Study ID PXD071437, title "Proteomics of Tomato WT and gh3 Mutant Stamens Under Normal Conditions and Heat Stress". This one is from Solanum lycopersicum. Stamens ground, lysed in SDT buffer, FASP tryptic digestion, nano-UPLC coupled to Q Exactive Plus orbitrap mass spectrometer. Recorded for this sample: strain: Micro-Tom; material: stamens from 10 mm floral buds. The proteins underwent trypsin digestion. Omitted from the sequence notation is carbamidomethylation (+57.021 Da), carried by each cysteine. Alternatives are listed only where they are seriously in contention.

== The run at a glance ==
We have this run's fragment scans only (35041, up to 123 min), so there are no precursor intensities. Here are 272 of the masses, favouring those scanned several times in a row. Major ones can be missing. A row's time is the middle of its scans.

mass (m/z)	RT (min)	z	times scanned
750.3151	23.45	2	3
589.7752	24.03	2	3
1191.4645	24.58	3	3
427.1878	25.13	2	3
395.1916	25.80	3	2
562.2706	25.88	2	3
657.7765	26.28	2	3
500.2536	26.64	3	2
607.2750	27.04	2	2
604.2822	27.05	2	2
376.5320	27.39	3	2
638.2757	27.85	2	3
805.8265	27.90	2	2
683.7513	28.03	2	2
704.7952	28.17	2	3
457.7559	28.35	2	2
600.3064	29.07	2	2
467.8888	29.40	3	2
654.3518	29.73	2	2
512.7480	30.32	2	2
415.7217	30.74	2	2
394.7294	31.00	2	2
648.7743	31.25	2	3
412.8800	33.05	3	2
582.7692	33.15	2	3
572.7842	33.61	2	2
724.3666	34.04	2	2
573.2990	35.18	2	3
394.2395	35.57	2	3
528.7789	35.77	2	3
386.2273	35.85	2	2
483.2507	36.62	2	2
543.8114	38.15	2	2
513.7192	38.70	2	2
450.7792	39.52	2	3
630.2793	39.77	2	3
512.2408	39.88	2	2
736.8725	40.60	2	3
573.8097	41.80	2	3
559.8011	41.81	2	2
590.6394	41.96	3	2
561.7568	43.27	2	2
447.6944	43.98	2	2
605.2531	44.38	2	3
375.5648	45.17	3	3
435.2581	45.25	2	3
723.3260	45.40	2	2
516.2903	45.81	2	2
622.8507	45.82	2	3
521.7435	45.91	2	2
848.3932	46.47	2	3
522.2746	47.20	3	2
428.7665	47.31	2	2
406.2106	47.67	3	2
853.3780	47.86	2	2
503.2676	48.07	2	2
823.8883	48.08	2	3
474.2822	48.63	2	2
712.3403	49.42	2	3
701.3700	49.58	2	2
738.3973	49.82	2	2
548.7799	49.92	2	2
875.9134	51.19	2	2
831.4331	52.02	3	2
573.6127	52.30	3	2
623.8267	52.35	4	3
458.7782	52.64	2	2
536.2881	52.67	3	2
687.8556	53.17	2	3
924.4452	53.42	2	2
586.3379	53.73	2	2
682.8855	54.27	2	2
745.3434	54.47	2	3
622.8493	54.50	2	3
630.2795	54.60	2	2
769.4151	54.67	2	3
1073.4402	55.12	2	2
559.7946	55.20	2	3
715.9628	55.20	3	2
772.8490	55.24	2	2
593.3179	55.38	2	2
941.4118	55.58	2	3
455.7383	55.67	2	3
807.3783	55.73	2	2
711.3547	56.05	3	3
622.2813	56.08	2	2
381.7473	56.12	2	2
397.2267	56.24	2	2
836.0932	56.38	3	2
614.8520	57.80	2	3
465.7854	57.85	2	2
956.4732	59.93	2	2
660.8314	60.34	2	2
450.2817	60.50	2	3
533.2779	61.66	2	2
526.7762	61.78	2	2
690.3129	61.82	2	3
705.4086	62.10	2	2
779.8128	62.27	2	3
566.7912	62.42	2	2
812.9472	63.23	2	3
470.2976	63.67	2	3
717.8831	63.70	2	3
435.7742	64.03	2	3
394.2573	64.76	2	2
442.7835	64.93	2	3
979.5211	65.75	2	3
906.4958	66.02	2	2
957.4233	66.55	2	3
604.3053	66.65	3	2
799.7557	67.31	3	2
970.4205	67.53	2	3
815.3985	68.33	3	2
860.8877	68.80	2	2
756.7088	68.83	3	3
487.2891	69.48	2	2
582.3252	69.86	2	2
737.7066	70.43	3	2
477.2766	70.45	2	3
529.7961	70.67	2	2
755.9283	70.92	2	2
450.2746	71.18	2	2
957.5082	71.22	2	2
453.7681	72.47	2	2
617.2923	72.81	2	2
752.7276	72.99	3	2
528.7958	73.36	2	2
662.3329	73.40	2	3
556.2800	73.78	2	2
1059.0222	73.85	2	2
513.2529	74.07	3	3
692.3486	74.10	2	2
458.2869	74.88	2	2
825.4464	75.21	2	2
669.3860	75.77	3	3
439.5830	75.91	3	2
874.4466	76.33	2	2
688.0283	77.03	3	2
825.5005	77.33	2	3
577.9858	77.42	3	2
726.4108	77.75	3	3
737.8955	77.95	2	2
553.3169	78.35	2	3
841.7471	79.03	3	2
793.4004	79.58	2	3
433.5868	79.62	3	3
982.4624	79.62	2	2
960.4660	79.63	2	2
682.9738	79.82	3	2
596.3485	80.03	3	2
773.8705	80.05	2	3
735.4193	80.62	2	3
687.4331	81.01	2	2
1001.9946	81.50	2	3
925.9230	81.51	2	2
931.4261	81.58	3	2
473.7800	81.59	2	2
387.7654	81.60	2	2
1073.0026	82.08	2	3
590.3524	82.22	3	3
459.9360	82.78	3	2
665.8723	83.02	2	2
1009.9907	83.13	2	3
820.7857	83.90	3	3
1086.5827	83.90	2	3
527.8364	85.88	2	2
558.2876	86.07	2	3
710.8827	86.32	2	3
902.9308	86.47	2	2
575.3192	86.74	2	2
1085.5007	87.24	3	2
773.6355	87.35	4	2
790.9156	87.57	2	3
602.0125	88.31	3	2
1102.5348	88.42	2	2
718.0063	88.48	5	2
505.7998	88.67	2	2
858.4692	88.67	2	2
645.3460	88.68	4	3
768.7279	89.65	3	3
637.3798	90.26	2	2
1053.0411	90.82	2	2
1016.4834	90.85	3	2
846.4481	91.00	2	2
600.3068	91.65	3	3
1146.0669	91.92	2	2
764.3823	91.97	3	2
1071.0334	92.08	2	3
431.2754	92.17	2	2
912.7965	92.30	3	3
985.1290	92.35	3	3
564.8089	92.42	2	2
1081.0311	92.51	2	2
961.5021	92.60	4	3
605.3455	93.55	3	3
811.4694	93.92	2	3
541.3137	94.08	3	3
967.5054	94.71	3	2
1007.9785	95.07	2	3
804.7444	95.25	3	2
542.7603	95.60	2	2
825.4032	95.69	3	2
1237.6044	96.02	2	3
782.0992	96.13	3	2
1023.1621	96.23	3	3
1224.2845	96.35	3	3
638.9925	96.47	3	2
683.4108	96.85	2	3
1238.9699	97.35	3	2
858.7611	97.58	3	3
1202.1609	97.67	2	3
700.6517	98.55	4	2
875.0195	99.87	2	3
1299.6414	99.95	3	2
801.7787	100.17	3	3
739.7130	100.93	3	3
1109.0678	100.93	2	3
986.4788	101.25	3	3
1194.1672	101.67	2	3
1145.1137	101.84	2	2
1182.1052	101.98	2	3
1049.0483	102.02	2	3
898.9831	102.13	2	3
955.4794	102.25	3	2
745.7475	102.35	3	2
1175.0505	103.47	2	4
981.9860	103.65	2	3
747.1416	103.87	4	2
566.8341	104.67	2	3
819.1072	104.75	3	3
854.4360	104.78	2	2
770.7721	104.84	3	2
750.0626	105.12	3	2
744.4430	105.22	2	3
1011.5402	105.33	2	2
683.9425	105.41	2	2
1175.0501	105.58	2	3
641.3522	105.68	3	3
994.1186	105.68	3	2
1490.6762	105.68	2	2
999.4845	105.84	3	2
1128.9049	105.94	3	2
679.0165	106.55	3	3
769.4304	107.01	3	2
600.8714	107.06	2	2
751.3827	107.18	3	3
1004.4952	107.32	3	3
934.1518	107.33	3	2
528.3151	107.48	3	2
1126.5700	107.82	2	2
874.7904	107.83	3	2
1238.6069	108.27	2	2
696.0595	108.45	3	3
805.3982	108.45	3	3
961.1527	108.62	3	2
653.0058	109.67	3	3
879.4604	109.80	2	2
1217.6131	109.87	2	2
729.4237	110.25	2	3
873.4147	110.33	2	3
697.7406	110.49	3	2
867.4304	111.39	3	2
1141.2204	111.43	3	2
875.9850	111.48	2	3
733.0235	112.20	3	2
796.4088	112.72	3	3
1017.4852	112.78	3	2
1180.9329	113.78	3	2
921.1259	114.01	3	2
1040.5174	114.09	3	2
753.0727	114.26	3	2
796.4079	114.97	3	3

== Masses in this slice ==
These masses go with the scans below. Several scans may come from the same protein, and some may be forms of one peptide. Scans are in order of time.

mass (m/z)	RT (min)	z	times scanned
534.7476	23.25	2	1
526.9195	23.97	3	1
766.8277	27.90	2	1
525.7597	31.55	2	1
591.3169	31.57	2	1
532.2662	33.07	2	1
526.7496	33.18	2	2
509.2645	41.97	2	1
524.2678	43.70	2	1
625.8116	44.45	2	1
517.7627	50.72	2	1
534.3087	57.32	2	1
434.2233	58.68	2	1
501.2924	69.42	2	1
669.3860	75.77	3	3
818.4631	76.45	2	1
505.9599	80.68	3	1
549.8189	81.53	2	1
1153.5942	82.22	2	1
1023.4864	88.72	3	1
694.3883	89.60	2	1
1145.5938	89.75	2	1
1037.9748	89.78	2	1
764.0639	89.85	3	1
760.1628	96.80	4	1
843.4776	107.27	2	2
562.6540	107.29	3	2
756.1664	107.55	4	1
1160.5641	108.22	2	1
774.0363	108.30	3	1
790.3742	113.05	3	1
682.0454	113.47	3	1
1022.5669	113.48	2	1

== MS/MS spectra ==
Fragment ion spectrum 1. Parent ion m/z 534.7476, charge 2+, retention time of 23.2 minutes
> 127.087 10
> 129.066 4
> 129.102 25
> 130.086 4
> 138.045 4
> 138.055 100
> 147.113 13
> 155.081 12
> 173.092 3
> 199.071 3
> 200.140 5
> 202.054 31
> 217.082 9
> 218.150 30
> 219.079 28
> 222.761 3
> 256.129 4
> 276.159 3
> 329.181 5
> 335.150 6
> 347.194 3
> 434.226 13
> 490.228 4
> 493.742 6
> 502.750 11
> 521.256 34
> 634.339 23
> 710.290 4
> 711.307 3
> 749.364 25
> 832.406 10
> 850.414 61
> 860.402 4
Ranked matches:
1) AM[+15.9949]TDISSEAK: firm
From: ATP synthase subunit O, mitochondrial (LOC101244808, A0A3Q7EIY6)
What each peak is: y1 (147.113); y2 (218.150); y3 (347.194); y4 (434.226); y5 (521.256); y6 (634.339); y7 (749.364); y8 (850.414); b2 (219.079); y1-H2O (129.102); y1-NH3 (130.086); y2-H2O (200.140); y3-H2O (329.181); y8-H2O (832.406); y9-H2O 2+ (490.228); b2-CH4SO (155.081); b3-CH4SO (256.129); precursor-CH4SO 2+ (502.750); internal-TD-H2O (199.071); internal-TD (217.082)

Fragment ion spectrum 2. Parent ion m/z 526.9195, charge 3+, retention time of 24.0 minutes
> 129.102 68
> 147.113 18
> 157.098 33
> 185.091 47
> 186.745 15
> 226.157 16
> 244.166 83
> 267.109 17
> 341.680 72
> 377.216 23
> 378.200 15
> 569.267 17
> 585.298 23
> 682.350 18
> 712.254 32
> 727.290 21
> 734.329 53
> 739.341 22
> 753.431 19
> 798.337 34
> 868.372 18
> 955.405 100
Ranked matches:
1) IGREEPVASM[+15.9949]DSSGK: good
From: a variant or close relative of Coatomer subunit beta' (A0A3Q7J9P5)
What each peak is: y1 (147.113); y4 (378.200); y7 (727.290); y8 (798.337); b5 (585.298); b6 (682.350); b6 2+ (341.680); y1-H2O (129.102); y8-CH4SO (734.329)

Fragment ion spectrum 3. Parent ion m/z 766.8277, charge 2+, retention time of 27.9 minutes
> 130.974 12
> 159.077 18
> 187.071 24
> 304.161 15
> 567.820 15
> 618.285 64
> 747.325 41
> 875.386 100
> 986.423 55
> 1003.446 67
Ranked matches:
1) GEDDLQQEGQEER: firm
From: Coatomer subunit beta' (A0A3Q7J9P5)
What each peak is: y2 (304.161); y5 (618.285); y6 (747.325); y7 (875.386); y8 (1003.446); b2 (187.071); y8-NH3 (986.423); a2 (159.077)

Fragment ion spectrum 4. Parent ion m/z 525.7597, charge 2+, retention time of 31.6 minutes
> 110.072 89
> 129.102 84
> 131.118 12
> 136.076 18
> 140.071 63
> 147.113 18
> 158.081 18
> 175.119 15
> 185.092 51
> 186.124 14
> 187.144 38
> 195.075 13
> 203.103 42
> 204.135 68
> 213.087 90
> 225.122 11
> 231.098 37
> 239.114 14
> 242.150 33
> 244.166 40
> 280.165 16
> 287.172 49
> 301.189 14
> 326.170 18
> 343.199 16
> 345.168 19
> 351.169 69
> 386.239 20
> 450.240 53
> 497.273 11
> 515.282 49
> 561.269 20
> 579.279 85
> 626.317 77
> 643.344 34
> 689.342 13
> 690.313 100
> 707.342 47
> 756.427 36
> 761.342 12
Ranked matches:
1) ETLQEVM[+15.9949]GK: firm
From: ATP synthase subunit O, mitochondrial (LOC101244808, A0A3Q7EIY6)
What each peak is: y1 (147.113); y2 (204.135); y3 (351.169); y4 (450.240); y5 (579.279); y6 (707.342); b2 (231.098); y1-H2O (129.102); y2-H2O (186.124); y3-CH4SO (287.172); y4-CH4SO (386.239); y5-CH4SO (515.282); y5-H2O (561.269); y6-CH4SO (643.344); y6-NH3 (690.313); y6-H2O 2+ (345.168); y7-CH4SO (756.427); b2-H2O (213.087); b3-H2O (326.170); a2 (203.103); internal-LQ (242.150); internal-TLQ (343.199)

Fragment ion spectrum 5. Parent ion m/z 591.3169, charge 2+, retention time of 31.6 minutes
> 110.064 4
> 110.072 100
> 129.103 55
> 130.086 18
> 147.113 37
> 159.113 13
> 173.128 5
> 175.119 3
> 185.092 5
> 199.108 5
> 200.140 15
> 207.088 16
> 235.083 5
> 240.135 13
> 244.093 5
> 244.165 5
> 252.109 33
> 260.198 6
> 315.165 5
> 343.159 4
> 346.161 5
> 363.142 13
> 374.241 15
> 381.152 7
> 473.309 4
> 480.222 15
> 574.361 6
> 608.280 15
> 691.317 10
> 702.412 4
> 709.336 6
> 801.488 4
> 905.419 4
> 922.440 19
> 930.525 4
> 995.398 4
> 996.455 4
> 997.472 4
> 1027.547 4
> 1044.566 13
Ranked matches:
1) HNEVQTVNIK: firm
From: Coatomer subunit beta' (A0A3Q7J9P5)
What each peak is: y1 (147.113); y2 (260.198); y3 (374.241); y4 (473.309); y5 (574.361); y6 (702.412); y7 (801.488); y8 (930.525); y9 (1044.566); b2 (252.109); b3 (381.152); b4 (480.222); b5 (608.280); b6 (709.336); b8 (922.440); y1-H2O (129.103); y1-NH3 (130.086); y9-NH3 (1027.547); b2-NH3 (235.083); b3-H2O (363.142); b6-H2O (691.317); b6-H2O 2+ (346.161); b8-NH3 (905.419); internal-NE (244.093); internal-TVN (315.165); internal-NEV (343.159); imm H (110.072)

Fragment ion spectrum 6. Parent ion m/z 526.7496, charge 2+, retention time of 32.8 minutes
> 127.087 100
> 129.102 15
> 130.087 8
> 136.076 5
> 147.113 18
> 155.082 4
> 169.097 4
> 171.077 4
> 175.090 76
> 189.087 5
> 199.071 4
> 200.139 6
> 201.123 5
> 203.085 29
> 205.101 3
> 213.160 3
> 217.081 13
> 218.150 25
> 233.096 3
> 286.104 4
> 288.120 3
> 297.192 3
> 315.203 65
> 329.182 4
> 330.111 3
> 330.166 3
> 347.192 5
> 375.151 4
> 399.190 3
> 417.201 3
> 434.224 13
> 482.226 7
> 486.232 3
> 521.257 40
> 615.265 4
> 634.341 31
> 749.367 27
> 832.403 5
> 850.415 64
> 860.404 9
Against scan 1, this peptide measures about 16.00 Da lighter. The peaks in common include that scan's y1, y2, y3, y4, y5, y6, y7 and y8. Moved by the same mass: scan 1's b2 to 203.085.
Ranked matches:
1) AMTDISSEAK: firm
From: ATP synthase subunit O, mitochondrial (LOC101244808, A0A3Q7EIY6)
What each peak is: y1 (147.113); y2 (218.150); y3 (347.192); y4 (434.224); y5 (521.257); y6 (634.341); y7 (749.367); y8 (850.415); b2 (203.085); y1-H2O (129.102); y1-NH3 (130.087); y2-H2O (200.139); y2-NH3 (201.123); y3-H2O (329.182); y3-NH3 (330.166); y4-NH3 (417.201); y8-H2O (832.403); y9-H2O 2+ (482.226); a2 (175.090); internal-TD-CO (189.087); internal-TD-H2O (199.071); internal-MT-CO (205.101); internal-TD (217.081); internal-MT (233.096); internal-SEA (288.120); internal-SSEA (375.151)

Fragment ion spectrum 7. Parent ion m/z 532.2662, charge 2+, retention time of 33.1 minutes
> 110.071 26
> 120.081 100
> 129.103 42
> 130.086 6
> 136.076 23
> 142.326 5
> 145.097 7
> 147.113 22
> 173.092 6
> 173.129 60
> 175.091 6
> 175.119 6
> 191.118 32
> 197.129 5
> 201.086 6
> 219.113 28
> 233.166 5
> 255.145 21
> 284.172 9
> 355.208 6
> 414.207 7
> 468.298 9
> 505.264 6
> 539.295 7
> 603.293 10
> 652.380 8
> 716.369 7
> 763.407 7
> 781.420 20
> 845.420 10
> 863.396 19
Ranked matches:
1) FAELTM[+15.9949]AHK: firm
From: ATP synthase subunit O, mitochondrial (LOC101244808, A0A3Q7EIY6)
What each peak is: y1 (147.113); y2 (284.172); y3 (355.208); y5 (603.293); y7 (845.420); b2 (219.113); y1-H2O (129.103); y1-NH3 (130.086); y5-CH4SO (539.295); y6-CH4SO (652.380); y7-CH4SO (781.420); y7-H2O 2+ (414.207); a2 (191.118); internal-AE-CO (173.092); internal-AE (201.086); imm H (110.071); imm F (120.081)

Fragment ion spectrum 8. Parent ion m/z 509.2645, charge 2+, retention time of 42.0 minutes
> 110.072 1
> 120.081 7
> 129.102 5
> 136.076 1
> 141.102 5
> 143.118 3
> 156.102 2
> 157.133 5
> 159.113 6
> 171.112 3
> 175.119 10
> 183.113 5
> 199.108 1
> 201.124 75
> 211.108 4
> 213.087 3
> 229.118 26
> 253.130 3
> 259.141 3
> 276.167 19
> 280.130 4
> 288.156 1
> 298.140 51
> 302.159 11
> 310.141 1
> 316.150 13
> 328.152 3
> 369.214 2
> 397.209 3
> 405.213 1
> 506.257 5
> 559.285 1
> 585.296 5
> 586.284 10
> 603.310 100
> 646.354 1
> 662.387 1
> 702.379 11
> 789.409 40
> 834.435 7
Ranked matches:
1) DLSVPTETR: firm
From: ATP synthase subunit O, mitochondrial (LOC101244808, A0A3Q7EIY6)
What each peak is: y1 (175.119); y2 (276.167); y3 (405.213); y4 (506.257); y5 (603.310); y5 2+ (302.159); y6 (702.379); y7 (789.409); b2 (229.118); b3 (316.150); y2-NH3 (259.141); y5-H2O (585.296); y5-NH3 (586.284); b2-H2O (211.108); b3-H2O (298.140); b4-H2O (397.209); a2 (201.124); a3 (288.156); internal-PT-CO (171.112); internal-PT (199.108); internal-PTE-H2O (310.141); internal-PTE (328.152)

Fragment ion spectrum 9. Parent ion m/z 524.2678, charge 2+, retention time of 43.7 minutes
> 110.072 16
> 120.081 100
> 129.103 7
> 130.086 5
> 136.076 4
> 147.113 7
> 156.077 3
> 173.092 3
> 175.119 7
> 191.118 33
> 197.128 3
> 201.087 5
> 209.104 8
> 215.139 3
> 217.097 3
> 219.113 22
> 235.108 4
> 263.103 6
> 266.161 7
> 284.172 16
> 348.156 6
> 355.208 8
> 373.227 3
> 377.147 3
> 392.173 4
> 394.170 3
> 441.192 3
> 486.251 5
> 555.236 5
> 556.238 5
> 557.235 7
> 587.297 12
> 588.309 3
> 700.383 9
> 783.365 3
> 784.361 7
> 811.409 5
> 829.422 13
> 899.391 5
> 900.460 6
Relative to scan 7, the neutral mass is about 16.00 Da lighter. Shared peaks include that scan's b2, y1, y2 and y3. Shifted by that mass: that scan's y5 to 587.297, y7 to 829.422.
Ranked matches:
1) FAELTMAHK: firm
From: ATP synthase subunit O, mitochondrial (LOC101244808, A0A3Q7EIY6)
What each peak is: y1 (147.113); y2 (284.172); y3 (355.208); y4 (486.251); y5 (587.297); y6 (700.383); y7 (829.422); y8 (900.460); b2 (219.113); b3 (348.156); y1-H2O (129.103); y1-NH3 (130.086); y2-H2O (266.161); y7-H2O (811.409); a2 (191.118); internal-AE-CO (173.092); internal-LT-H2O (197.128); internal-AE (201.087); internal-AH (209.104); internal-LT (215.139); internal-TMAH (441.192); imm H (110.072); imm F (120.081)

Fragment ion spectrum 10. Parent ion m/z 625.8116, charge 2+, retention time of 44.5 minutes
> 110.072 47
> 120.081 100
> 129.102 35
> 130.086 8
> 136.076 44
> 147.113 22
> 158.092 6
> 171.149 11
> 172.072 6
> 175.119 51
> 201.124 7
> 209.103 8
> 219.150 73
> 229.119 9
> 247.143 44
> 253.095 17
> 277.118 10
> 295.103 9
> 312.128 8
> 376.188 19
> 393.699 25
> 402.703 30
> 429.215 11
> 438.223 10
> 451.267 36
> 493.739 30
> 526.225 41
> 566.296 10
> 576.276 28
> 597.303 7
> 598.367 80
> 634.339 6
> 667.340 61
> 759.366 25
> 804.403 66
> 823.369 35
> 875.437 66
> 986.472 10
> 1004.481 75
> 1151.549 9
Ranked matches:
1) VFEAHTDYIR: firm
From: Coatomer subunit beta' (A0A3Q7J9P5)
What each peak is: y1 (175.119); y3 (451.267); y4 (566.296); y5 (667.340); y6 (804.403); y6 2+ (402.703); y7 (875.437); y7 2+ (438.223); y8 (1004.481); y9 (1151.549); y9 2+ (576.276); b2 (247.143); b3 (376.188); y1-NH3 (158.092); y6-H2O 2+ (393.699); y8-H2O (986.472); y8-H2O 2+ (493.739); b4-H2O (429.215); a2 (219.150); internal-AH (209.103); internal-FE (277.118); imm H (110.072); imm F (120.081); imm Y (136.076)

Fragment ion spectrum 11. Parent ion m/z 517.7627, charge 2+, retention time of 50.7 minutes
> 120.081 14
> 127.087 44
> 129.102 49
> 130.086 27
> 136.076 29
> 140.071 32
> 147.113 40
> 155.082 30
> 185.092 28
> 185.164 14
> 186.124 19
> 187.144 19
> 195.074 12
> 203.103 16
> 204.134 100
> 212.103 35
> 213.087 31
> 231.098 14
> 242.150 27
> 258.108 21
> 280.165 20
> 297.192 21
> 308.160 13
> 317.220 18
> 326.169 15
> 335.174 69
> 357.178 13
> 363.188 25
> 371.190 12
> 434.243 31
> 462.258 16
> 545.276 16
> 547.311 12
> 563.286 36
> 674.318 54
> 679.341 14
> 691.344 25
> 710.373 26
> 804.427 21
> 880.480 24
Against scan 4, the neutral mass is about 15.99 Da lighter. Recurring here: scan 4's b2, y1 and y2. Shifted by that mass: that scan's y3 to 335.174, y4 to 434.243, y5 to 563.286, y6 to 691.344.
Ranked matches:
1) ETLQEVMGK: firm
From: ATP synthase subunit O, mitochondrial (LOC101244808, A0A3Q7EIY6)
What each peak is: y1 (147.113); y2 (204.134); y3 (335.174); y4 (434.243); y5 (563.286); y6 (691.344); y7 (804.427); b2 (231.098); y1-H2O (129.102); y1-NH3 (130.086); y2-H2O (186.124); y5-H2O (545.276); y6-NH3 (674.318); b2-H2O (213.087); b3-H2O (326.169); a2 (203.103); internal-LQ (242.150); internal-QE (258.108); internal-QEV (357.178); internal-LQE (371.190)

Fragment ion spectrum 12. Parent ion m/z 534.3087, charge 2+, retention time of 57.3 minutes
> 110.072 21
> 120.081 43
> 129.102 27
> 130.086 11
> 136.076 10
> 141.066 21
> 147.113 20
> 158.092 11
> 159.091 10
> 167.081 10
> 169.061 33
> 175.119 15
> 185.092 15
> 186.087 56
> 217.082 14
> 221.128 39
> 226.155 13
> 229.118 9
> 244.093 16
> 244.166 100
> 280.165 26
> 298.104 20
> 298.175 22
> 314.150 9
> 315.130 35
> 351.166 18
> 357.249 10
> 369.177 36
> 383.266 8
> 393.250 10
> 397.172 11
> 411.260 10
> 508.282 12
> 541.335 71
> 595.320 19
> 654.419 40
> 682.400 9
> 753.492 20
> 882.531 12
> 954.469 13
Ranked matches:
1) ANEVLPSIPK: firm
From: Coatomer subunit beta' (A0A3Q7J9P5)
What each peak is: y1 (147.113); y2 (244.166); y3 (357.249); y5 (541.335); y6 (654.419); y7 (753.492); y8 (882.531); b2 (186.087); b3 (315.130); y1-H2O (129.102); y1-NH3 (130.086); y2-H2O (226.155); b2-NH3 (169.061); b3-NH3 (298.104); b4-NH3 (397.172); a2 (158.092); internal-PS-H2O (167.081); internal-PS (185.092); internal-EV (229.118); internal-NE (244.093); internal-LPS-H2O (280.165); internal-LPS (298.175); internal-LPSI (411.260)

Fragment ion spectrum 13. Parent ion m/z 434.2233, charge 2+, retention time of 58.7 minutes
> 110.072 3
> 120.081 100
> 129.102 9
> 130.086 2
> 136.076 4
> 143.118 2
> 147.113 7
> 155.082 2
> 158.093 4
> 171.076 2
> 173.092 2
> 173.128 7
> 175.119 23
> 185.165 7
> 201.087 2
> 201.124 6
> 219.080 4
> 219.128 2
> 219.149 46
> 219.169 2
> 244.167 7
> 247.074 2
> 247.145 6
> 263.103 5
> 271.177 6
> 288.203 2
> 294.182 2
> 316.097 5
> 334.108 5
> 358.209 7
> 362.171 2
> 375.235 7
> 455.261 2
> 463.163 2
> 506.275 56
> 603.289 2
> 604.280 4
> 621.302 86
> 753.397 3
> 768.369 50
Ranked matches:
1) VFDMSIR: firm
From: ATP synthase subunit O, mitochondrial (LOC101244808, A0A3Q7EIY6)
What each peak is: y1 (175.119); y2 (288.203); y3 (375.235); y4 (506.275); y5 (621.302); y6 (768.369); b2 (247.145); b3 (362.171); y1-NH3 (158.093); y2-NH3 (271.177); y3-NH3 (358.209); y5-H2O (603.289); y5-NH3 (604.280); a2 (219.149); internal-SI-CO (173.128); internal-SI (201.124); internal-MS (219.080); internal-DM (247.074); internal-FD (263.103); internal-DMS-H2O (316.097); internal-DMS (334.108); imm F (120.081)

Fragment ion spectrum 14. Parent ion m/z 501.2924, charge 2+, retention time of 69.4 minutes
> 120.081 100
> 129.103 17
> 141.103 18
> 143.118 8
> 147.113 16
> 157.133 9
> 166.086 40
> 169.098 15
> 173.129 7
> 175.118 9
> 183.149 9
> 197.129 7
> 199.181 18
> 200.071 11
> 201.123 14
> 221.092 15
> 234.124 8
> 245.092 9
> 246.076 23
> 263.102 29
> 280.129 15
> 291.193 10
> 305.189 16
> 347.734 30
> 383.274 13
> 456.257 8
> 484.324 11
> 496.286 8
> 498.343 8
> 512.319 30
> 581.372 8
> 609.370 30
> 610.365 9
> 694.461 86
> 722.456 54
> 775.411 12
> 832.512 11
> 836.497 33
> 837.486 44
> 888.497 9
Ranked matches:
1) LLREPINF: firm
From: ATP synthase subunit O, mitochondrial (LOC101244808, A0A3Q7EIY6)
What each peak is: y1 (166.086); y2 (280.129); y6 (775.411); y7 (888.497); b3 (383.274); b4 (512.319); b5 (609.370); b5 2+ (305.189); b6 (722.456); b7 (836.497); y2-NH3 (263.102); a2 (199.181); a4 (484.324); a5 (581.372); a6 (694.461); internal-LREP (496.286); imm F (120.081)

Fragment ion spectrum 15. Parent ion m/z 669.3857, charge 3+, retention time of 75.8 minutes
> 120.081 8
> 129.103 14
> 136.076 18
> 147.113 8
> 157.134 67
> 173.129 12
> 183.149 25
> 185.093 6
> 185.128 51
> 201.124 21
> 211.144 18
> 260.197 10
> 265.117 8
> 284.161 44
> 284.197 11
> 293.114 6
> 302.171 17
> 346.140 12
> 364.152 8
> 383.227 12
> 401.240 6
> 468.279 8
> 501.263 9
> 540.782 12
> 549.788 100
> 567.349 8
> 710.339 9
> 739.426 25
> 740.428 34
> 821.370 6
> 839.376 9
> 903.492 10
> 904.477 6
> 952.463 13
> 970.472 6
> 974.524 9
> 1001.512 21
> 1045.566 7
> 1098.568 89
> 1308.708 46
Ranked matches:
1) AIVTTVIPIPPEEEKELK: good
From: ATP synthase subunit O, mitochondrial (LOC101244808, A0A3Q7EIY6)
What each peak is: y1 (147.113); y2 (260.197); y8 (1001.512); y8 2+ (501.263); y9 (1098.568); y9 2+ (549.788); y11 (1308.708); b2 (185.128); b3 (284.197); y1-H2O (129.103); y9-H2O 2+ (540.782); b5-H2O (468.279); b6-H2O (567.349); a2 (157.134); internal-VT-CO (173.129); internal-IP-CO (183.149); internal-VT (201.124); internal-IP (211.144); internal-VTT-H2O (284.161); internal-VTT (302.171); internal-VTTV (401.240); internal-PPEEEK (710.339)

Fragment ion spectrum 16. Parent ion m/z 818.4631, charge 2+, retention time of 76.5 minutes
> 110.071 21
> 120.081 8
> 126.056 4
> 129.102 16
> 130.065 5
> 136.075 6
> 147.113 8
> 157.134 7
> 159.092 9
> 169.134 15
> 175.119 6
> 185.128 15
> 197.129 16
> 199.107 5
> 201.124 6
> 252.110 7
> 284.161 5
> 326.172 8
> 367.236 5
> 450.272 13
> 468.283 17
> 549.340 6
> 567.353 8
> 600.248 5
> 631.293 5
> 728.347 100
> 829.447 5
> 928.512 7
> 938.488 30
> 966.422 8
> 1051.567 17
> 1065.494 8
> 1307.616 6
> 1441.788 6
Compared with scan 15, this peptide measures about 370.22 Da lighter. Recurring here: that scan's b2 and y1. Shifted by that mass: scan 15's y8 to 631.293 (y5 here), y9 to 728.347 (y6 here), y11 to 938.488 (y8 here).
Ranked matches:
1) AIVTTVIPIPPEEEK: good
From: ATP synthase subunit O, mitochondrial (LOC101244808, A0A3Q7EIY6)
What each peak is: y1 (147.113); y5 (631.293); y6 (728.347); y8 (938.488); y9 (1051.567); b2 (185.128); y1-H2O (129.102); b4-H2O (367.236); b5-H2O (468.283); b6-H2O (567.353); a2 (157.134); internal-VT (201.124)

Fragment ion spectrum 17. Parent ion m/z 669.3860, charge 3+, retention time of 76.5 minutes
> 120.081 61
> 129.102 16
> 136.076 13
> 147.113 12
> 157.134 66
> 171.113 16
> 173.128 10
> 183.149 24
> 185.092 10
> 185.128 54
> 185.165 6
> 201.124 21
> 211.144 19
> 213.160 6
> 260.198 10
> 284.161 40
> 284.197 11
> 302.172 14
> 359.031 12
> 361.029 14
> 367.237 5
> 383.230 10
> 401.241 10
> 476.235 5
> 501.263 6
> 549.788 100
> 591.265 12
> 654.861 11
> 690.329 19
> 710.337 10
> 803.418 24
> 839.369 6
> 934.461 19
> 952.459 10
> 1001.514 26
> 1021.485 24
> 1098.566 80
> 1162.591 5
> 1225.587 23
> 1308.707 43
Same precursor as scan 15. Shared peaks include scan 15's b3, y1, y2, y8, y8 2+, y9, y9 2+ and y11.
Ranked matches:
1) AIVTTVIPIPPEEEKELK: good
From: ATP synthase subunit O, mitochondrial (LOC101244808, A0A3Q7EIY6)
What each peak is: y1 (147.113); y2 (260.198); y8 (1001.514); y8 2+ (501.263); y9 (1098.566); y9 2+ (549.788); y11 (1308.707); y11 2+ (654.861); b2 (185.128); b3 (284.197); y1-H2O (129.102); b4-H2O (367.237); a2 (157.134); internal-VT-CO (173.128); internal-IP-CO (183.149); internal-IV-CO (185.165); internal-VT (201.124); internal-IP (211.144); internal-IV (213.160); internal-VTT-H2O (284.161); internal-VTT (302.172); internal-VTTV (401.241); internal-PPEEEK (710.337)
Apparently also in the isolation window: IGFSMIVDAEEK, charge 2, m/z 669.83; its peaks: b2 (171.113); y4 (476.235); y5 (591.265); y6 (690.329); y7 (803.418); y8 (934.461); y9 (1021.485)

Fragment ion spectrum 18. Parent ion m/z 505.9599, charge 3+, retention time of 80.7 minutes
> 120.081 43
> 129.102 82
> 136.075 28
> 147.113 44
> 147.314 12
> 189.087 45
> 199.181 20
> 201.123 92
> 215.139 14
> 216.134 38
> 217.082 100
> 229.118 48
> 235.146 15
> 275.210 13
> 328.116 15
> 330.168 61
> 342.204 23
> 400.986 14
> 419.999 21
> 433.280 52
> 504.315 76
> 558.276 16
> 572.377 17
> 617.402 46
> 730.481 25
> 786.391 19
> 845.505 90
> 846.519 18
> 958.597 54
Ranked matches:
1) VESELLDLIAASKK: firm
From: ATP synthase subunit O, mitochondrial (LOC101244808, A0A3Q7EIY6)
What each peak is: y1 (147.113); y2 (275.210); y4 (433.280); y5 (504.315); y6 (617.402); y7 (730.481); y8 (845.505); y9 (958.597); b2 (229.118); b5 (558.276); b7 (786.391); y1-H2O (129.102); a2 (201.123); internal-ES-CO (189.087); internal-SK (216.134); internal-ES (217.082); internal-SEL (330.168); internal-LLD (342.204)

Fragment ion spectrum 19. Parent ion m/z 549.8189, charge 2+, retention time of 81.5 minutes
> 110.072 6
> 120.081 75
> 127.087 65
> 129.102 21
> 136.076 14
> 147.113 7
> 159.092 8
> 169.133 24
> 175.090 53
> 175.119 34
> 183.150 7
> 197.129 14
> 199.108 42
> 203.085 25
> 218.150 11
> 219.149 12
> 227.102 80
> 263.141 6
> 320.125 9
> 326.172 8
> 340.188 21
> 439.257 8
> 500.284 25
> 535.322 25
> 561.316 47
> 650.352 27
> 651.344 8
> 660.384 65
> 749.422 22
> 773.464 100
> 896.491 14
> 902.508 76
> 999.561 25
Ranked matches:
1) VPEIVSIWR: firm
From: Coatomer subunit beta' (A0A3Q7J9P5)
What each peak is: y1 (175.119); y4 (561.316); y5 (660.384); y6 (773.464); y7 (902.508); y8 (999.561); y8 2+ (500.284); b2 (197.129); b3 (326.172); b4 (439.257); a2 (169.133); internal-PE-CO (199.108); internal-PE (227.102); internal-PEI (340.188); imm W (159.092)

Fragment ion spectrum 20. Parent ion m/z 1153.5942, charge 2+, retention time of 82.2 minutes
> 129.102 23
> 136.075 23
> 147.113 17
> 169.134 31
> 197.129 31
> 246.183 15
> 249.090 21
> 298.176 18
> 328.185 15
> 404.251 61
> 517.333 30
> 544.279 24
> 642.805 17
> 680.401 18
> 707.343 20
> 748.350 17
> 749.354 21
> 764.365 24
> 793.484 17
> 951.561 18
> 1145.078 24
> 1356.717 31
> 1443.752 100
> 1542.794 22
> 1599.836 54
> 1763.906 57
Ranked matches:
1) VPVTM[+15.9949]YGVSGNYASALYISAVK: firm
From: ATP synthase subunit O, mitochondrial (LOC101244808, A0A3Q7EIY6)
What each peak is: y1 (147.113); y2 (246.183); y4 (404.251); y5 (517.333); y6 (680.401); y7 (793.484); y9 (951.561); y13 (1356.717); y14 (1443.752); y16 (1599.836); b2 (197.129); b5 (544.279); b6 (707.343); b7 (764.365); y1-H2O (129.102); a2 (169.134); precursor-NH3 2+ (1145.078); internal-TM[+15.9949] (249.090); internal-PVT (298.176); imm Y (136.075)

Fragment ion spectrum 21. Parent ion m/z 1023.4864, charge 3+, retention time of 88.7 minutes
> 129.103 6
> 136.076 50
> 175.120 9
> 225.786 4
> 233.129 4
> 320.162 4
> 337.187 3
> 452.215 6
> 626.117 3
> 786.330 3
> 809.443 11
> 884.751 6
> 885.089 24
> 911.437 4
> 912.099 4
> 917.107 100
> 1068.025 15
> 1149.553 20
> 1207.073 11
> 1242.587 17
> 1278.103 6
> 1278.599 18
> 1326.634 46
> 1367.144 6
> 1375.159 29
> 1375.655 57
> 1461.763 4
Ranked matches:
1) GVYPPAADYGNCADRPTTNLVEAFSNLR: good
From: Coatomer subunit beta' (A0A3Q7J9P5)
What each peak is: y1 (175.120); y13 (1461.763); y14 2+ (809.443); y19 2+ (1068.025); y20 2+ (1149.553); y21 2+ (1207.073); y22 2+ (1242.587); y23 2+ (1278.103); y24 2+ (1326.634); y25 2+ (1375.159); y25 3+ (917.107); b3 (320.162); a2 (129.103); internal-PPAA (337.187); internal-PPAAD (452.215); imm Y (136.076); y23 2+ isotope (1278.599); y25 2+ isotope (1375.655)

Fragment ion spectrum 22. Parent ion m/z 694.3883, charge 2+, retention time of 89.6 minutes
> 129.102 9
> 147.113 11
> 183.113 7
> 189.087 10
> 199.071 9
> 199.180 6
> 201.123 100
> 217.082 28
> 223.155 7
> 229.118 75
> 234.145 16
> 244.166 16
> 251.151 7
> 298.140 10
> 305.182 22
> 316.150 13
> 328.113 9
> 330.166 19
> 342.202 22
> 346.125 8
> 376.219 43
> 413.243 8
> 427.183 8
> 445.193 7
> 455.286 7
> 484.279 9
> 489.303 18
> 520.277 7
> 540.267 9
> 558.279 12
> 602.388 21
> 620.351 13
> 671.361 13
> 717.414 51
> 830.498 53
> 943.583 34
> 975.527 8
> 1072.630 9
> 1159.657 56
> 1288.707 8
Relative to scan 18, the neutral mass is about 128.10 Da lighter. The peaks in common include that scan's b2, b5 and y1. Moved by the same mass: that scan's y4 to 305.182 (y3 here), y5 to 376.219 (y4 here), y6 to 489.303 (y5 here), y7 to 602.388 (y6 here), y8 to 717.414 (y7 here).
Ranked matches:
1) VESELLDLIAASK: firm
From: ATP synthase subunit O, mitochondrial (LOC101244808, A0A3Q7EIY6)
What each peak is: y1 (147.113); y2 (234.145); y3 (305.182); y4 (376.219); y5 (489.303); y6 (602.388); y7 (717.414); y8 (830.498); y9 (943.583); y10 (1072.630); y11 (1159.657); y12 (1288.707); b2 (229.118); b3 (316.150); b4 (445.193); b5 (558.279); b6 (671.361); y1-H2O (129.102); b3-H2O (298.140); b4-H2O (427.183); b5-H2O (540.267); a2 (201.123); internal-ES-CO (189.087); internal-ES-H2O (199.071); internal-ES (217.082); internal-ESE-H2O (328.113); internal-SEL (330.166); internal-LLD (342.202); internal-ESE (346.125); internal-DLIA (413.243); internal-LLDL (455.286)

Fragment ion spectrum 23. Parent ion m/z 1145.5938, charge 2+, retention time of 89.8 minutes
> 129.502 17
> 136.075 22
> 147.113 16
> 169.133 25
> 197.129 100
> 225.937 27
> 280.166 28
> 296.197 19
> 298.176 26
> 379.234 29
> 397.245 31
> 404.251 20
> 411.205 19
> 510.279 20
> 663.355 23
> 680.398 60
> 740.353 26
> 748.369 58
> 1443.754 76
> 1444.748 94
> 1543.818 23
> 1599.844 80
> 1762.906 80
Compared with scan 20, this peptide measures about 16.00 Da lighter. The peaks in common include that scan's b2, y1, y4, y6, y14 and y16. Moved by the same mass: that scan's b7 to 748.369.
Ranked matches:
1) VPVTMYGVSGNYASALYISAVK: good
From: ATP synthase subunit O, mitochondrial (LOC101244808, A0A3Q7EIY6)
What each peak is: y1 (147.113); y4 (404.251); y6 (680.398); y14 (1443.754); y16 (1599.844); y17 (1762.906); b2 (197.129); b3 (296.197); b4 (397.245); b7 (748.369); b4-H2O (379.234); b5-H2O (510.279); a2 (169.133); internal-PVT-H2O (280.166); internal-PVT (298.176); imm Y (136.075); y14 isotope (1444.748)

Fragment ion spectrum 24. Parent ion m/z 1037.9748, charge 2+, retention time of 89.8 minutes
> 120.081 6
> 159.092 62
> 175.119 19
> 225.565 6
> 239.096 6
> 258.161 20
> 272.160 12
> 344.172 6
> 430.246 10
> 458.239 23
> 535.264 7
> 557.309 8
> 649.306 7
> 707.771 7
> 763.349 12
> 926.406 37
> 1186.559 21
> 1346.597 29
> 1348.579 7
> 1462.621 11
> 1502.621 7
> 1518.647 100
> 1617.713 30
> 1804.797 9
Ranked matches:
1) TGIWVGDCFIYNNSSWR: firm
From: Coatomer subunit beta' (A0A3Q7J9P5)
What each peak is: y1 (175.119); y4 (535.264); y5 (649.306); y6 (763.349); y7 (926.406); y9 (1186.559); y10 (1346.597); y12 (1518.647); y13 (1617.713); b3 (272.160); b4 (458.239); b5 (557.309); y2-NH3 (344.172); a4 (430.246); imm F (120.081); imm W (159.092)

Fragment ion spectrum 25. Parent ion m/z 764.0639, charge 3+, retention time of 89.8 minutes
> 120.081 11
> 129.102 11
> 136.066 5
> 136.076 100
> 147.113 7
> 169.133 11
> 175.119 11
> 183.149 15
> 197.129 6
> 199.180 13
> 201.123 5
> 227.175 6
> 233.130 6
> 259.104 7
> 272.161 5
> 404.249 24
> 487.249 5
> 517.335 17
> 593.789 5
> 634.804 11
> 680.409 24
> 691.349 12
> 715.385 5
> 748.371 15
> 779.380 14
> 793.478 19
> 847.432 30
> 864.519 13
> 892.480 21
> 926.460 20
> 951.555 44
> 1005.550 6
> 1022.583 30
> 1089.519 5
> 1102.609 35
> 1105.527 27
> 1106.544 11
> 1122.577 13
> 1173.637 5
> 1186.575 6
Same neutral mass as scan 23, at another charge and at about the same time. Shared peaks include scan 23's b2, b7, y1, y4 and y6.
Ranked matches:
1) VPVTMYGVSGNYASALYISAVK: firm
From: ATP synthase subunit O, mitochondrial (LOC101244808, A0A3Q7EIY6)
What each peak is: y1 (147.113); y4 (404.249); y5 (517.335); y6 (680.409); y7 (793.478); y8 (864.519); y9 (951.555); y10 (1022.583); b2 (197.129); b6 (691.349); b7 (748.371); b8 (847.432); b11 (1105.527); y1-H2O (129.102); y10-NH3 (1005.550); a2 (169.133); internal-VT (201.123); internal-SGN (259.104); internal-SAL (272.161); imm Y (136.076)

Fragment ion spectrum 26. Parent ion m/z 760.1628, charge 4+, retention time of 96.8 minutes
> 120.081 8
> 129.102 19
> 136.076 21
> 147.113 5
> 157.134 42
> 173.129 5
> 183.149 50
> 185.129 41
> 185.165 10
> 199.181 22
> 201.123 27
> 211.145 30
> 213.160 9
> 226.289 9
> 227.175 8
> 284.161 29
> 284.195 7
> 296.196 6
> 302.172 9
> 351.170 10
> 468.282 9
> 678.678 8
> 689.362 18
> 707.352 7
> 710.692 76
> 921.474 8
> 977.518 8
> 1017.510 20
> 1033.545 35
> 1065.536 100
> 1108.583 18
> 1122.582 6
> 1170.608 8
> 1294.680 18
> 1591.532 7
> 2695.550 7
Relative to scan 17, this peptide measures about 1031.49 Da heavier. Recurring here: scan 17's b2, b3 and y1. Moved by the same mass, divided by the ion's charge: scan 17's y9 2+ to 1065.536 (y18 2+ here), y11 2+ to 1170.608 (y20 2+ here).
Ranked matches:
1) AIVTTVIPIPPEEEKELKETLQEVM[+15.9949]GK: good
From: ATP synthase subunit O, mitochondrial (LOC101244808, A0A3Q7EIY6)
What each peak is: y1 (147.113); y3 (351.170); y8 (921.474); y18 2+ (1065.536); y18 3+ (710.692); y20 2+ (1170.608); b2 (185.129); b3 (284.195); y1-H2O (129.102); b5-H2O (468.282); a2 (157.134); internal-VT-CO (173.129); internal-IP-CO (183.149); internal-IV-CO (185.165); internal-VT (201.123); internal-IP (211.145); internal-IV (213.160); internal-VTT-H2O (284.161); internal-VTT (302.172)

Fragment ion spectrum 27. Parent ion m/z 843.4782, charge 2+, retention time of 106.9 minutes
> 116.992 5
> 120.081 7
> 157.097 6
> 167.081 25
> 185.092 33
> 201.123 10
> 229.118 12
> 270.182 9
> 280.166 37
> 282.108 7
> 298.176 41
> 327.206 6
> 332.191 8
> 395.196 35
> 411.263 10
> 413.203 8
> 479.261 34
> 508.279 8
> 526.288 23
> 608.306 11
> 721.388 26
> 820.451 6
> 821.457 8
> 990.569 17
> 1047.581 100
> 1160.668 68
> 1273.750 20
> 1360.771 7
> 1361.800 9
Ranked matches:
1) IDPSILGGLVIEFGQK: firm
From: ATP synthase subunit O, mitochondrial (LOC101244808, A0A3Q7EIY6)
What each peak is: y3 (332.191); y4 (479.261); y5 (608.306); y6 (721.388); y7 (820.451); y9 (990.569); y10 (1047.581); y11 (1160.668); y12 (1273.750); y13 (1360.771); b2 (229.118); b4 (413.203); b5 (526.288); b4-H2O (395.196); b5-H2O (508.279); a2 (201.123); a3 (298.176); internal-PS-CO (157.097); internal-PS-H2O (167.081); internal-PS (185.092); internal-GLV (270.182); internal-PSIL (411.263); imm F (120.081)

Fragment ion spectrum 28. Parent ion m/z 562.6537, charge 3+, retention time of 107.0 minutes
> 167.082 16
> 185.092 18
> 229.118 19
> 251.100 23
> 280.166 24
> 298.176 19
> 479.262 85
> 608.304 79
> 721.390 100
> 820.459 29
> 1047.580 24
Same neutral mass as scan 27, in a different charge state and at about the same time. Recurring here: that scan's b2, y4, y5, y6, y7 and y10.
Ranked matches:
1) IDPSILGGLVIEFGQK: good
From: ATP synthase subunit O, mitochondrial (LOC101244808, A0A3Q7EIY6)
What each peak is: y4 (479.262); y5 (608.304); y6 (721.390); y7 (820.459); y10 (1047.580); b2 (229.118); a3 (298.176); internal-PS-H2O (167.082); internal-PS (185.092)

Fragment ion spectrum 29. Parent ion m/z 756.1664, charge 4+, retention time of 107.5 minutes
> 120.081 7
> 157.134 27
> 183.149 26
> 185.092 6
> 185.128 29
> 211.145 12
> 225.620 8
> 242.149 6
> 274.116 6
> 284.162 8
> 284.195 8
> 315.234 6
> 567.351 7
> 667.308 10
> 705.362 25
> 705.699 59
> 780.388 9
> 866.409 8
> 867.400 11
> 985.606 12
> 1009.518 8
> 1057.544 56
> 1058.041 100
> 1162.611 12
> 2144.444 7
Compared with scan 26, this peptide measures about 15.99 Da lighter. The peaks in common include scan 26's b2 and b3. Moved by the same mass, divided by the ion's charge: that scan's y18 2+ to 1057.544, y18 3+ to 705.362.
Ranked matches:
1) AIVTTVIPIPPEEEKELKETLQEVMGK: tentative
From: ATP synthase subunit O, mitochondrial (LOC101244808, A0A3Q7EIY6), if the peptide is right
What each peak is: y10 (1162.611); y18 2+ (1057.544); y18 3+ (705.362); b2 (185.128); b3 (284.195); b6-H2O (567.351); a2 (157.134); y18 3+ isotope (705.699); y18 2+ isotope (1058.041)

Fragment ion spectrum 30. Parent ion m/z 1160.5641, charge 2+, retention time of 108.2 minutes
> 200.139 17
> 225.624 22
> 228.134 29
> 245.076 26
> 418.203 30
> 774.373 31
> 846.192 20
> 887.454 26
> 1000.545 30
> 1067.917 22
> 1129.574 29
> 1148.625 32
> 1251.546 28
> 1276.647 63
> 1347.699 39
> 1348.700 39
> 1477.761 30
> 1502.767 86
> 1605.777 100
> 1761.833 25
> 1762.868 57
Ranked matches:
1) SVDEQGVEEAFELLNEINER: good
From: Coatomer subunit beta' (A0A3Q7J9P5)
What each peak is: y3 (418.203); y6 (774.373); y7 (887.454); y8 (1000.545); y9 (1129.574); y10 (1276.647); y11 (1347.699); y13 (1605.777); y15 (1761.833); internal-LN-CO (200.139); internal-LN (228.134); internal-DE (245.076); y11 isotope (1348.700)

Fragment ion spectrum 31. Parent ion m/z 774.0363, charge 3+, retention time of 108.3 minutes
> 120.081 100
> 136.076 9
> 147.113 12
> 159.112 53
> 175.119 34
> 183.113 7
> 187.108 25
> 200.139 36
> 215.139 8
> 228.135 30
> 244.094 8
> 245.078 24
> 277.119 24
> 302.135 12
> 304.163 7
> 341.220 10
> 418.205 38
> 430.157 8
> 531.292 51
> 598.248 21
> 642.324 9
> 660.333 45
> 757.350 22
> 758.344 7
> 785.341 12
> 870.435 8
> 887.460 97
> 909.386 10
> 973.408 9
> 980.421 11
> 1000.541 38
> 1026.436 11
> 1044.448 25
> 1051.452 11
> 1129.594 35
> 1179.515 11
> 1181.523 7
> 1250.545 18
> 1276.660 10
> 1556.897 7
The same neutral mass as scan 30, in a different charge state and at about the same time. Recurring here: scan 30's y3, y7, y8, y9 and y10.
Ranked matches:
1) SVDEQGVEEAFELLNEINER: firm
From: Coatomer subunit beta' (A0A3Q7J9P5)
What each peak is: y1 (175.119); y2 (304.163); y3 (418.205); y4 (531.292); y5 (660.333); y7 (887.460); y8 (1000.541); y9 (1129.594); y10 (1276.660); b2 (187.108); b3 (302.135); b9 (973.408); b10 (1044.448); y5-H2O (642.324); y6-NH3 (757.350); y7-NH3 (870.435); b6-H2O (598.248); b10-H2O (1026.436); a2 (159.112); internal-NE (244.094); internal-DE (245.078); internal-FE (277.119); internal-DEQG (430.157); imm F (120.081)
Apparently also in the isolation window: NILETSGAVAIAGAAAYCEFYK, charge 3, m/z 773.72; its peaks: y1 (147.113); b2 (228.135); b3 (341.220); y6 (909.386); y7 (980.421); y8 (1051.452); y10 (1179.515); y11 (1250.545)

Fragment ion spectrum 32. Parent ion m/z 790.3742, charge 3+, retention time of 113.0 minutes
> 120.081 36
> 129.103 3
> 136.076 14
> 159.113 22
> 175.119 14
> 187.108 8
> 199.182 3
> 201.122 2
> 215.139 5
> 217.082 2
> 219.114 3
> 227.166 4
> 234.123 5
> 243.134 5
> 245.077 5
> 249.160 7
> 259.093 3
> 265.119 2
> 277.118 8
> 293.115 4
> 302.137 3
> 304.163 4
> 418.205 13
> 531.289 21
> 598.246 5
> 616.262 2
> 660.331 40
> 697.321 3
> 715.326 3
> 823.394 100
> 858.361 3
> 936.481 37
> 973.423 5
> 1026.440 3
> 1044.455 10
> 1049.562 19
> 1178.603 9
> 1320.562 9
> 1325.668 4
Ranked matches:
1) SVDEQGVEEAFELLYEINER: firm
From: a variant or close relative of Coatomer subunit beta' (A0A3Q7J9P5)
What each peak is: y1 (175.119); y2 (304.163); y3 (418.205); y4 (531.289); y5 (660.331); y6 (823.394); y7 (936.481); y8 (1049.562); y9 (1178.603); y10 (1325.668); b2 (187.108); b3 (302.137); b6 (616.262); b7 (715.326); b9 (973.423); b10 (1044.455); b12 (1320.562); b6-H2O (598.246); b7-H2O (697.321); b10-H2O (1026.440); a2 (159.113); internal-EL-CO (215.139); internal-DE-CO (217.082); internal-AF (219.114); internal-EL (243.134); internal-DE (245.077); internal-EE (259.093); internal-YE-CO (265.119); internal-FE (277.118); internal-YE (293.115); imm F (120.081); imm Y (136.076)

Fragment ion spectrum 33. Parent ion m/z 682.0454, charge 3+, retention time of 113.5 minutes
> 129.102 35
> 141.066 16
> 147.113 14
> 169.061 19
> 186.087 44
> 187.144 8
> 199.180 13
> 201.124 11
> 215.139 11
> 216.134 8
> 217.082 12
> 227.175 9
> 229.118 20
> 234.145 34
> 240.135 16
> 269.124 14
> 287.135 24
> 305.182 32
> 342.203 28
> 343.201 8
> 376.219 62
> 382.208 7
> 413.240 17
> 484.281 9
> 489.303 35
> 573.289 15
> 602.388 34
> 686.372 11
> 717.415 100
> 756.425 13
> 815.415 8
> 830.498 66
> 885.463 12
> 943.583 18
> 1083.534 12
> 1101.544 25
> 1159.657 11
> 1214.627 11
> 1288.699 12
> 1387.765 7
Compared with scan 22, the neutral mass is about 656.35 Da heavier. Recurring here: scan 22's y4, y5, y6, y7, y8, y9, y11 and y12. Moved by the same mass: scan 22's b2 to 885.463 (b8 here), b4 to 1101.544 (b10 here), b5 to 1214.627 (b11 here).
Ranked matches:
1) ANTLEKVESELLDLIAASK: firm
From: ATP synthase subunit O, mitochondrial (LOC101244808, A0A3Q7EIY6)
What each peak is: y1 (147.113); y2 (234.145); y3 (305.182); y4 (376.219); y5 (489.303); y6 (602.388); y7 (717.415); y8 (830.498); y9 (943.583); y11 (1159.657); y12 (1288.699); y13 (1387.765); b2 (186.087); b3 (287.135); b7 (756.425); b8 (885.463); b10 (1101.544); b11 (1214.627); y1-H2O (129.102); y2-H2O (216.134); b2-NH3 (169.061); b3-H2O (269.124); b4-H2O (382.208); b10-H2O (1083.534); internal-TL-CO (187.144); internal-LL-CO (199.180); internal-VE-CO (201.124); internal-TL (215.139); internal-ES (217.082); internal-LL (227.175); internal-VE (229.118); internal-LLD (342.203); internal-DLIA (413.240)

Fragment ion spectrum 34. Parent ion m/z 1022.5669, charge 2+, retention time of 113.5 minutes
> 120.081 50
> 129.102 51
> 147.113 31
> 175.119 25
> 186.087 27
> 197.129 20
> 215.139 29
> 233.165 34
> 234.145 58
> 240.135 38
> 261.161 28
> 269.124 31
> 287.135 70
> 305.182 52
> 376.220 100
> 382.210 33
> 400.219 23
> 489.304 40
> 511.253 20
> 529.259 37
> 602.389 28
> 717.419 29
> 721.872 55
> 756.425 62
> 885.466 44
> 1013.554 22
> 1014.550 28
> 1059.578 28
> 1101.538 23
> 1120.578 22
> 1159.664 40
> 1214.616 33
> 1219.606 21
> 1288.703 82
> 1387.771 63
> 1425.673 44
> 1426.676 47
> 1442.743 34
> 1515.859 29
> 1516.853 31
Same neutral mass as scan 33, at another charge and at about the same time. The peaks in common include that scan's y3, y4, y5, y6, y7, y11, y12 and y13.
Ranked matches:
1) ANTLEKVESELLDLIAASK: firm
From: ATP synthase subunit O, mitochondrial (LOC101244808, A0A3Q7EIY6)
What each peak is: y1 (147.113); y2 (234.145); y3 (305.182); y4 (376.220); y5 (489.304); y6 (602.389); y7 (717.419); y11 (1159.664); y12 (1288.703); y13 (1387.771); y14 (1515.859); b2 (186.087); b3 (287.135); b4 (400.219); b5 (529.259); b7 (756.425); b8 (885.466); b10 (1101.538); b11 (1214.616); b13 (1442.743); b13 2+ (721.872); y1-H2O (129.102); b3-H2O (269.124); b4-H2O (382.210); b5-H2O (511.253); precursor-H2O 2+ (1013.554); internal-TL-H2O (197.129); internal-TL (215.139); y14 isotope (1516.853)

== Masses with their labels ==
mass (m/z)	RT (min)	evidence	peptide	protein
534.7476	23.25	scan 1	AM[+15.9949]TDISSEAK	ATP synthase subunit O, mitochondrial (A0A3Q7EIY6)
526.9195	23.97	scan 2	IGREEPVASM[+15.9949]DSSGK	a variant or close relative of Coatomer subunit beta' (A0A3Q7J9P5)
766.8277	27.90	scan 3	GEDDLQQEGQEER	Coatomer subunit beta' (A0A3Q7J9P5)
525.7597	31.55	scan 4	ETLQEVM[+15.9949]GK	ATP synthase subunit O, mitochondrial (A0A3Q7EIY6)
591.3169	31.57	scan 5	HNEVQTVNIK	Coatomer subunit beta' (A0A3Q7J9P5)
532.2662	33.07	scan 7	FAELTM[+15.9949]AHK	ATP synthase subunit O, mitochondrial (A0A3Q7EIY6)
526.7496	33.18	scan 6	AMTDISSEAK	ATP synthase subunit O, mitochondrial (A0A3Q7EIY6)
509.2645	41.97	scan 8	DLSVPTETR	ATP synthase subunit O, mitochondrial (A0A3Q7EIY6)
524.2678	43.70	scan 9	FAELTMAHK	ATP synthase subunit O, mitochondrial (A0A3Q7EIY6)
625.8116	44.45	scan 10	VFEAHTDYIR	Coatomer subunit beta' (A0A3Q7J9P5)
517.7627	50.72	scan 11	ETLQEVMGK	ATP synthase subunit O, mitochondrial (A0A3Q7EIY6)
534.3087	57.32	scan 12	ANEVLPSIPK	Coatomer subunit beta' (A0A3Q7J9P5)
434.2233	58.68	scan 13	VFDMSIR	ATP synthase subunit O, mitochondrial (A0A3Q7EIY6)
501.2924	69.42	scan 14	LLREPINF	ATP synthase subunit O, mitochondrial (A0A3Q7EIY6)
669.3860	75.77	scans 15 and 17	AIVTTVIPIPPEEEKELK	ATP synthase subunit O, mitochondrial (A0A3Q7EIY6)
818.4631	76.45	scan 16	AIVTTVIPIPPEEEK	ATP synthase subunit O, mitochondrial (A0A3Q7EIY6)
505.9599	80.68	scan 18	VESELLDLIAASKK	ATP synthase subunit O, mitochondrial (A0A3Q7EIY6)
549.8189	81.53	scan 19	VPEIVSIWR	Coatomer subunit beta' (A0A3Q7J9P5)
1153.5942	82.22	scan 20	VPVTM[+15.9949]YGVSGNYASALYISAVK	ATP synthase subunit O, mitochondrial (A0A3Q7EIY6)
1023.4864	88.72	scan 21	GVYPPAADYGNCADRPTTNLVEAFSNLR	Coatomer subunit beta' (A0A3Q7J9P5)
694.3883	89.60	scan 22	VESELLDLIAASK	ATP synthase subunit O, mitochondrial (A0A3Q7EIY6)
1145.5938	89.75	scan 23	VPVTMYGVSGNYASALYISAVK	ATP synthase subunit O, mitochondrial (A0A3Q7EIY6)
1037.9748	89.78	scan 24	TGIWVGDCFIYNNSSWR	Coatomer subunit beta' (A0A3Q7J9P5)
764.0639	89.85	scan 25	VPVTMYGVSGNYASALYISAVK	ATP synthase subunit O, mitochondrial (A0A3Q7EIY6)
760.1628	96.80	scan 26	AIVTTVIPIPPEEEKELKETLQEVM[+15.9949]GK	ATP synthase subunit O, mitochondrial (A0A3Q7EIY6)
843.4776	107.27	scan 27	IDPSILGGLVIEFGQK	ATP synthase subunit O, mitochondrial (A0A3Q7EIY6)
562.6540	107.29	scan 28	IDPSILGGLVIEFGQK	ATP synthase subunit O, mitochondrial (A0A3Q7EIY6)
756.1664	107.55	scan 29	AIVTTVIPIPPEEEKELKETLQEVMGK (uncertain)	ATP synthase subunit O, mitochondrial (A0A3Q7EIY6), if the peptide is right
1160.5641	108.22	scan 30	SVDEQGVEEAFELLNEINER	Coatomer subunit beta' (A0A3Q7J9P5)
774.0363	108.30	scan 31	SVDEQGVEEAFELLNEINER	Coatomer subunit beta' (A0A3Q7J9P5)
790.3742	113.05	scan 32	SVDEQGVEEAFELLYEINER	a variant or close relative of Coatomer subunit beta' (A0A3Q7J9P5)
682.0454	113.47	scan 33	ANTLEKVESELLDLIAASK	ATP synthase subunit O, mitochondrial (A0A3Q7EIY6)
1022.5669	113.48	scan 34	ANTLEKVESELLDLIAASK	ATP synthase subunit O, mitochondrial (A0A3Q7EIY6)

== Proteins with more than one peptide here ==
- Scans 1, 4, 6, 7, 8, 9, 11, 13, 14, 15, 16, 17, 18, 20, 22, 23, 25, 26, 27, 28, 33 and 34: 14 peptides of ATP synthase subunit O, mitochondrial (LOC101244808, A0A3Q7EIY6). These scans cover residues 53-94, 104-112, 115-124, 152-160, 165-191, 201-223 and 232-239 of its 239 residues. Scan 29 may belong here too.
- Scans 2, 3, 5, 10, 12, 19, 21, 24, 30, 31 and 32: 10 peptides of Coatomer subunit beta' (A0A3Q7J9P5) or of its close relatives.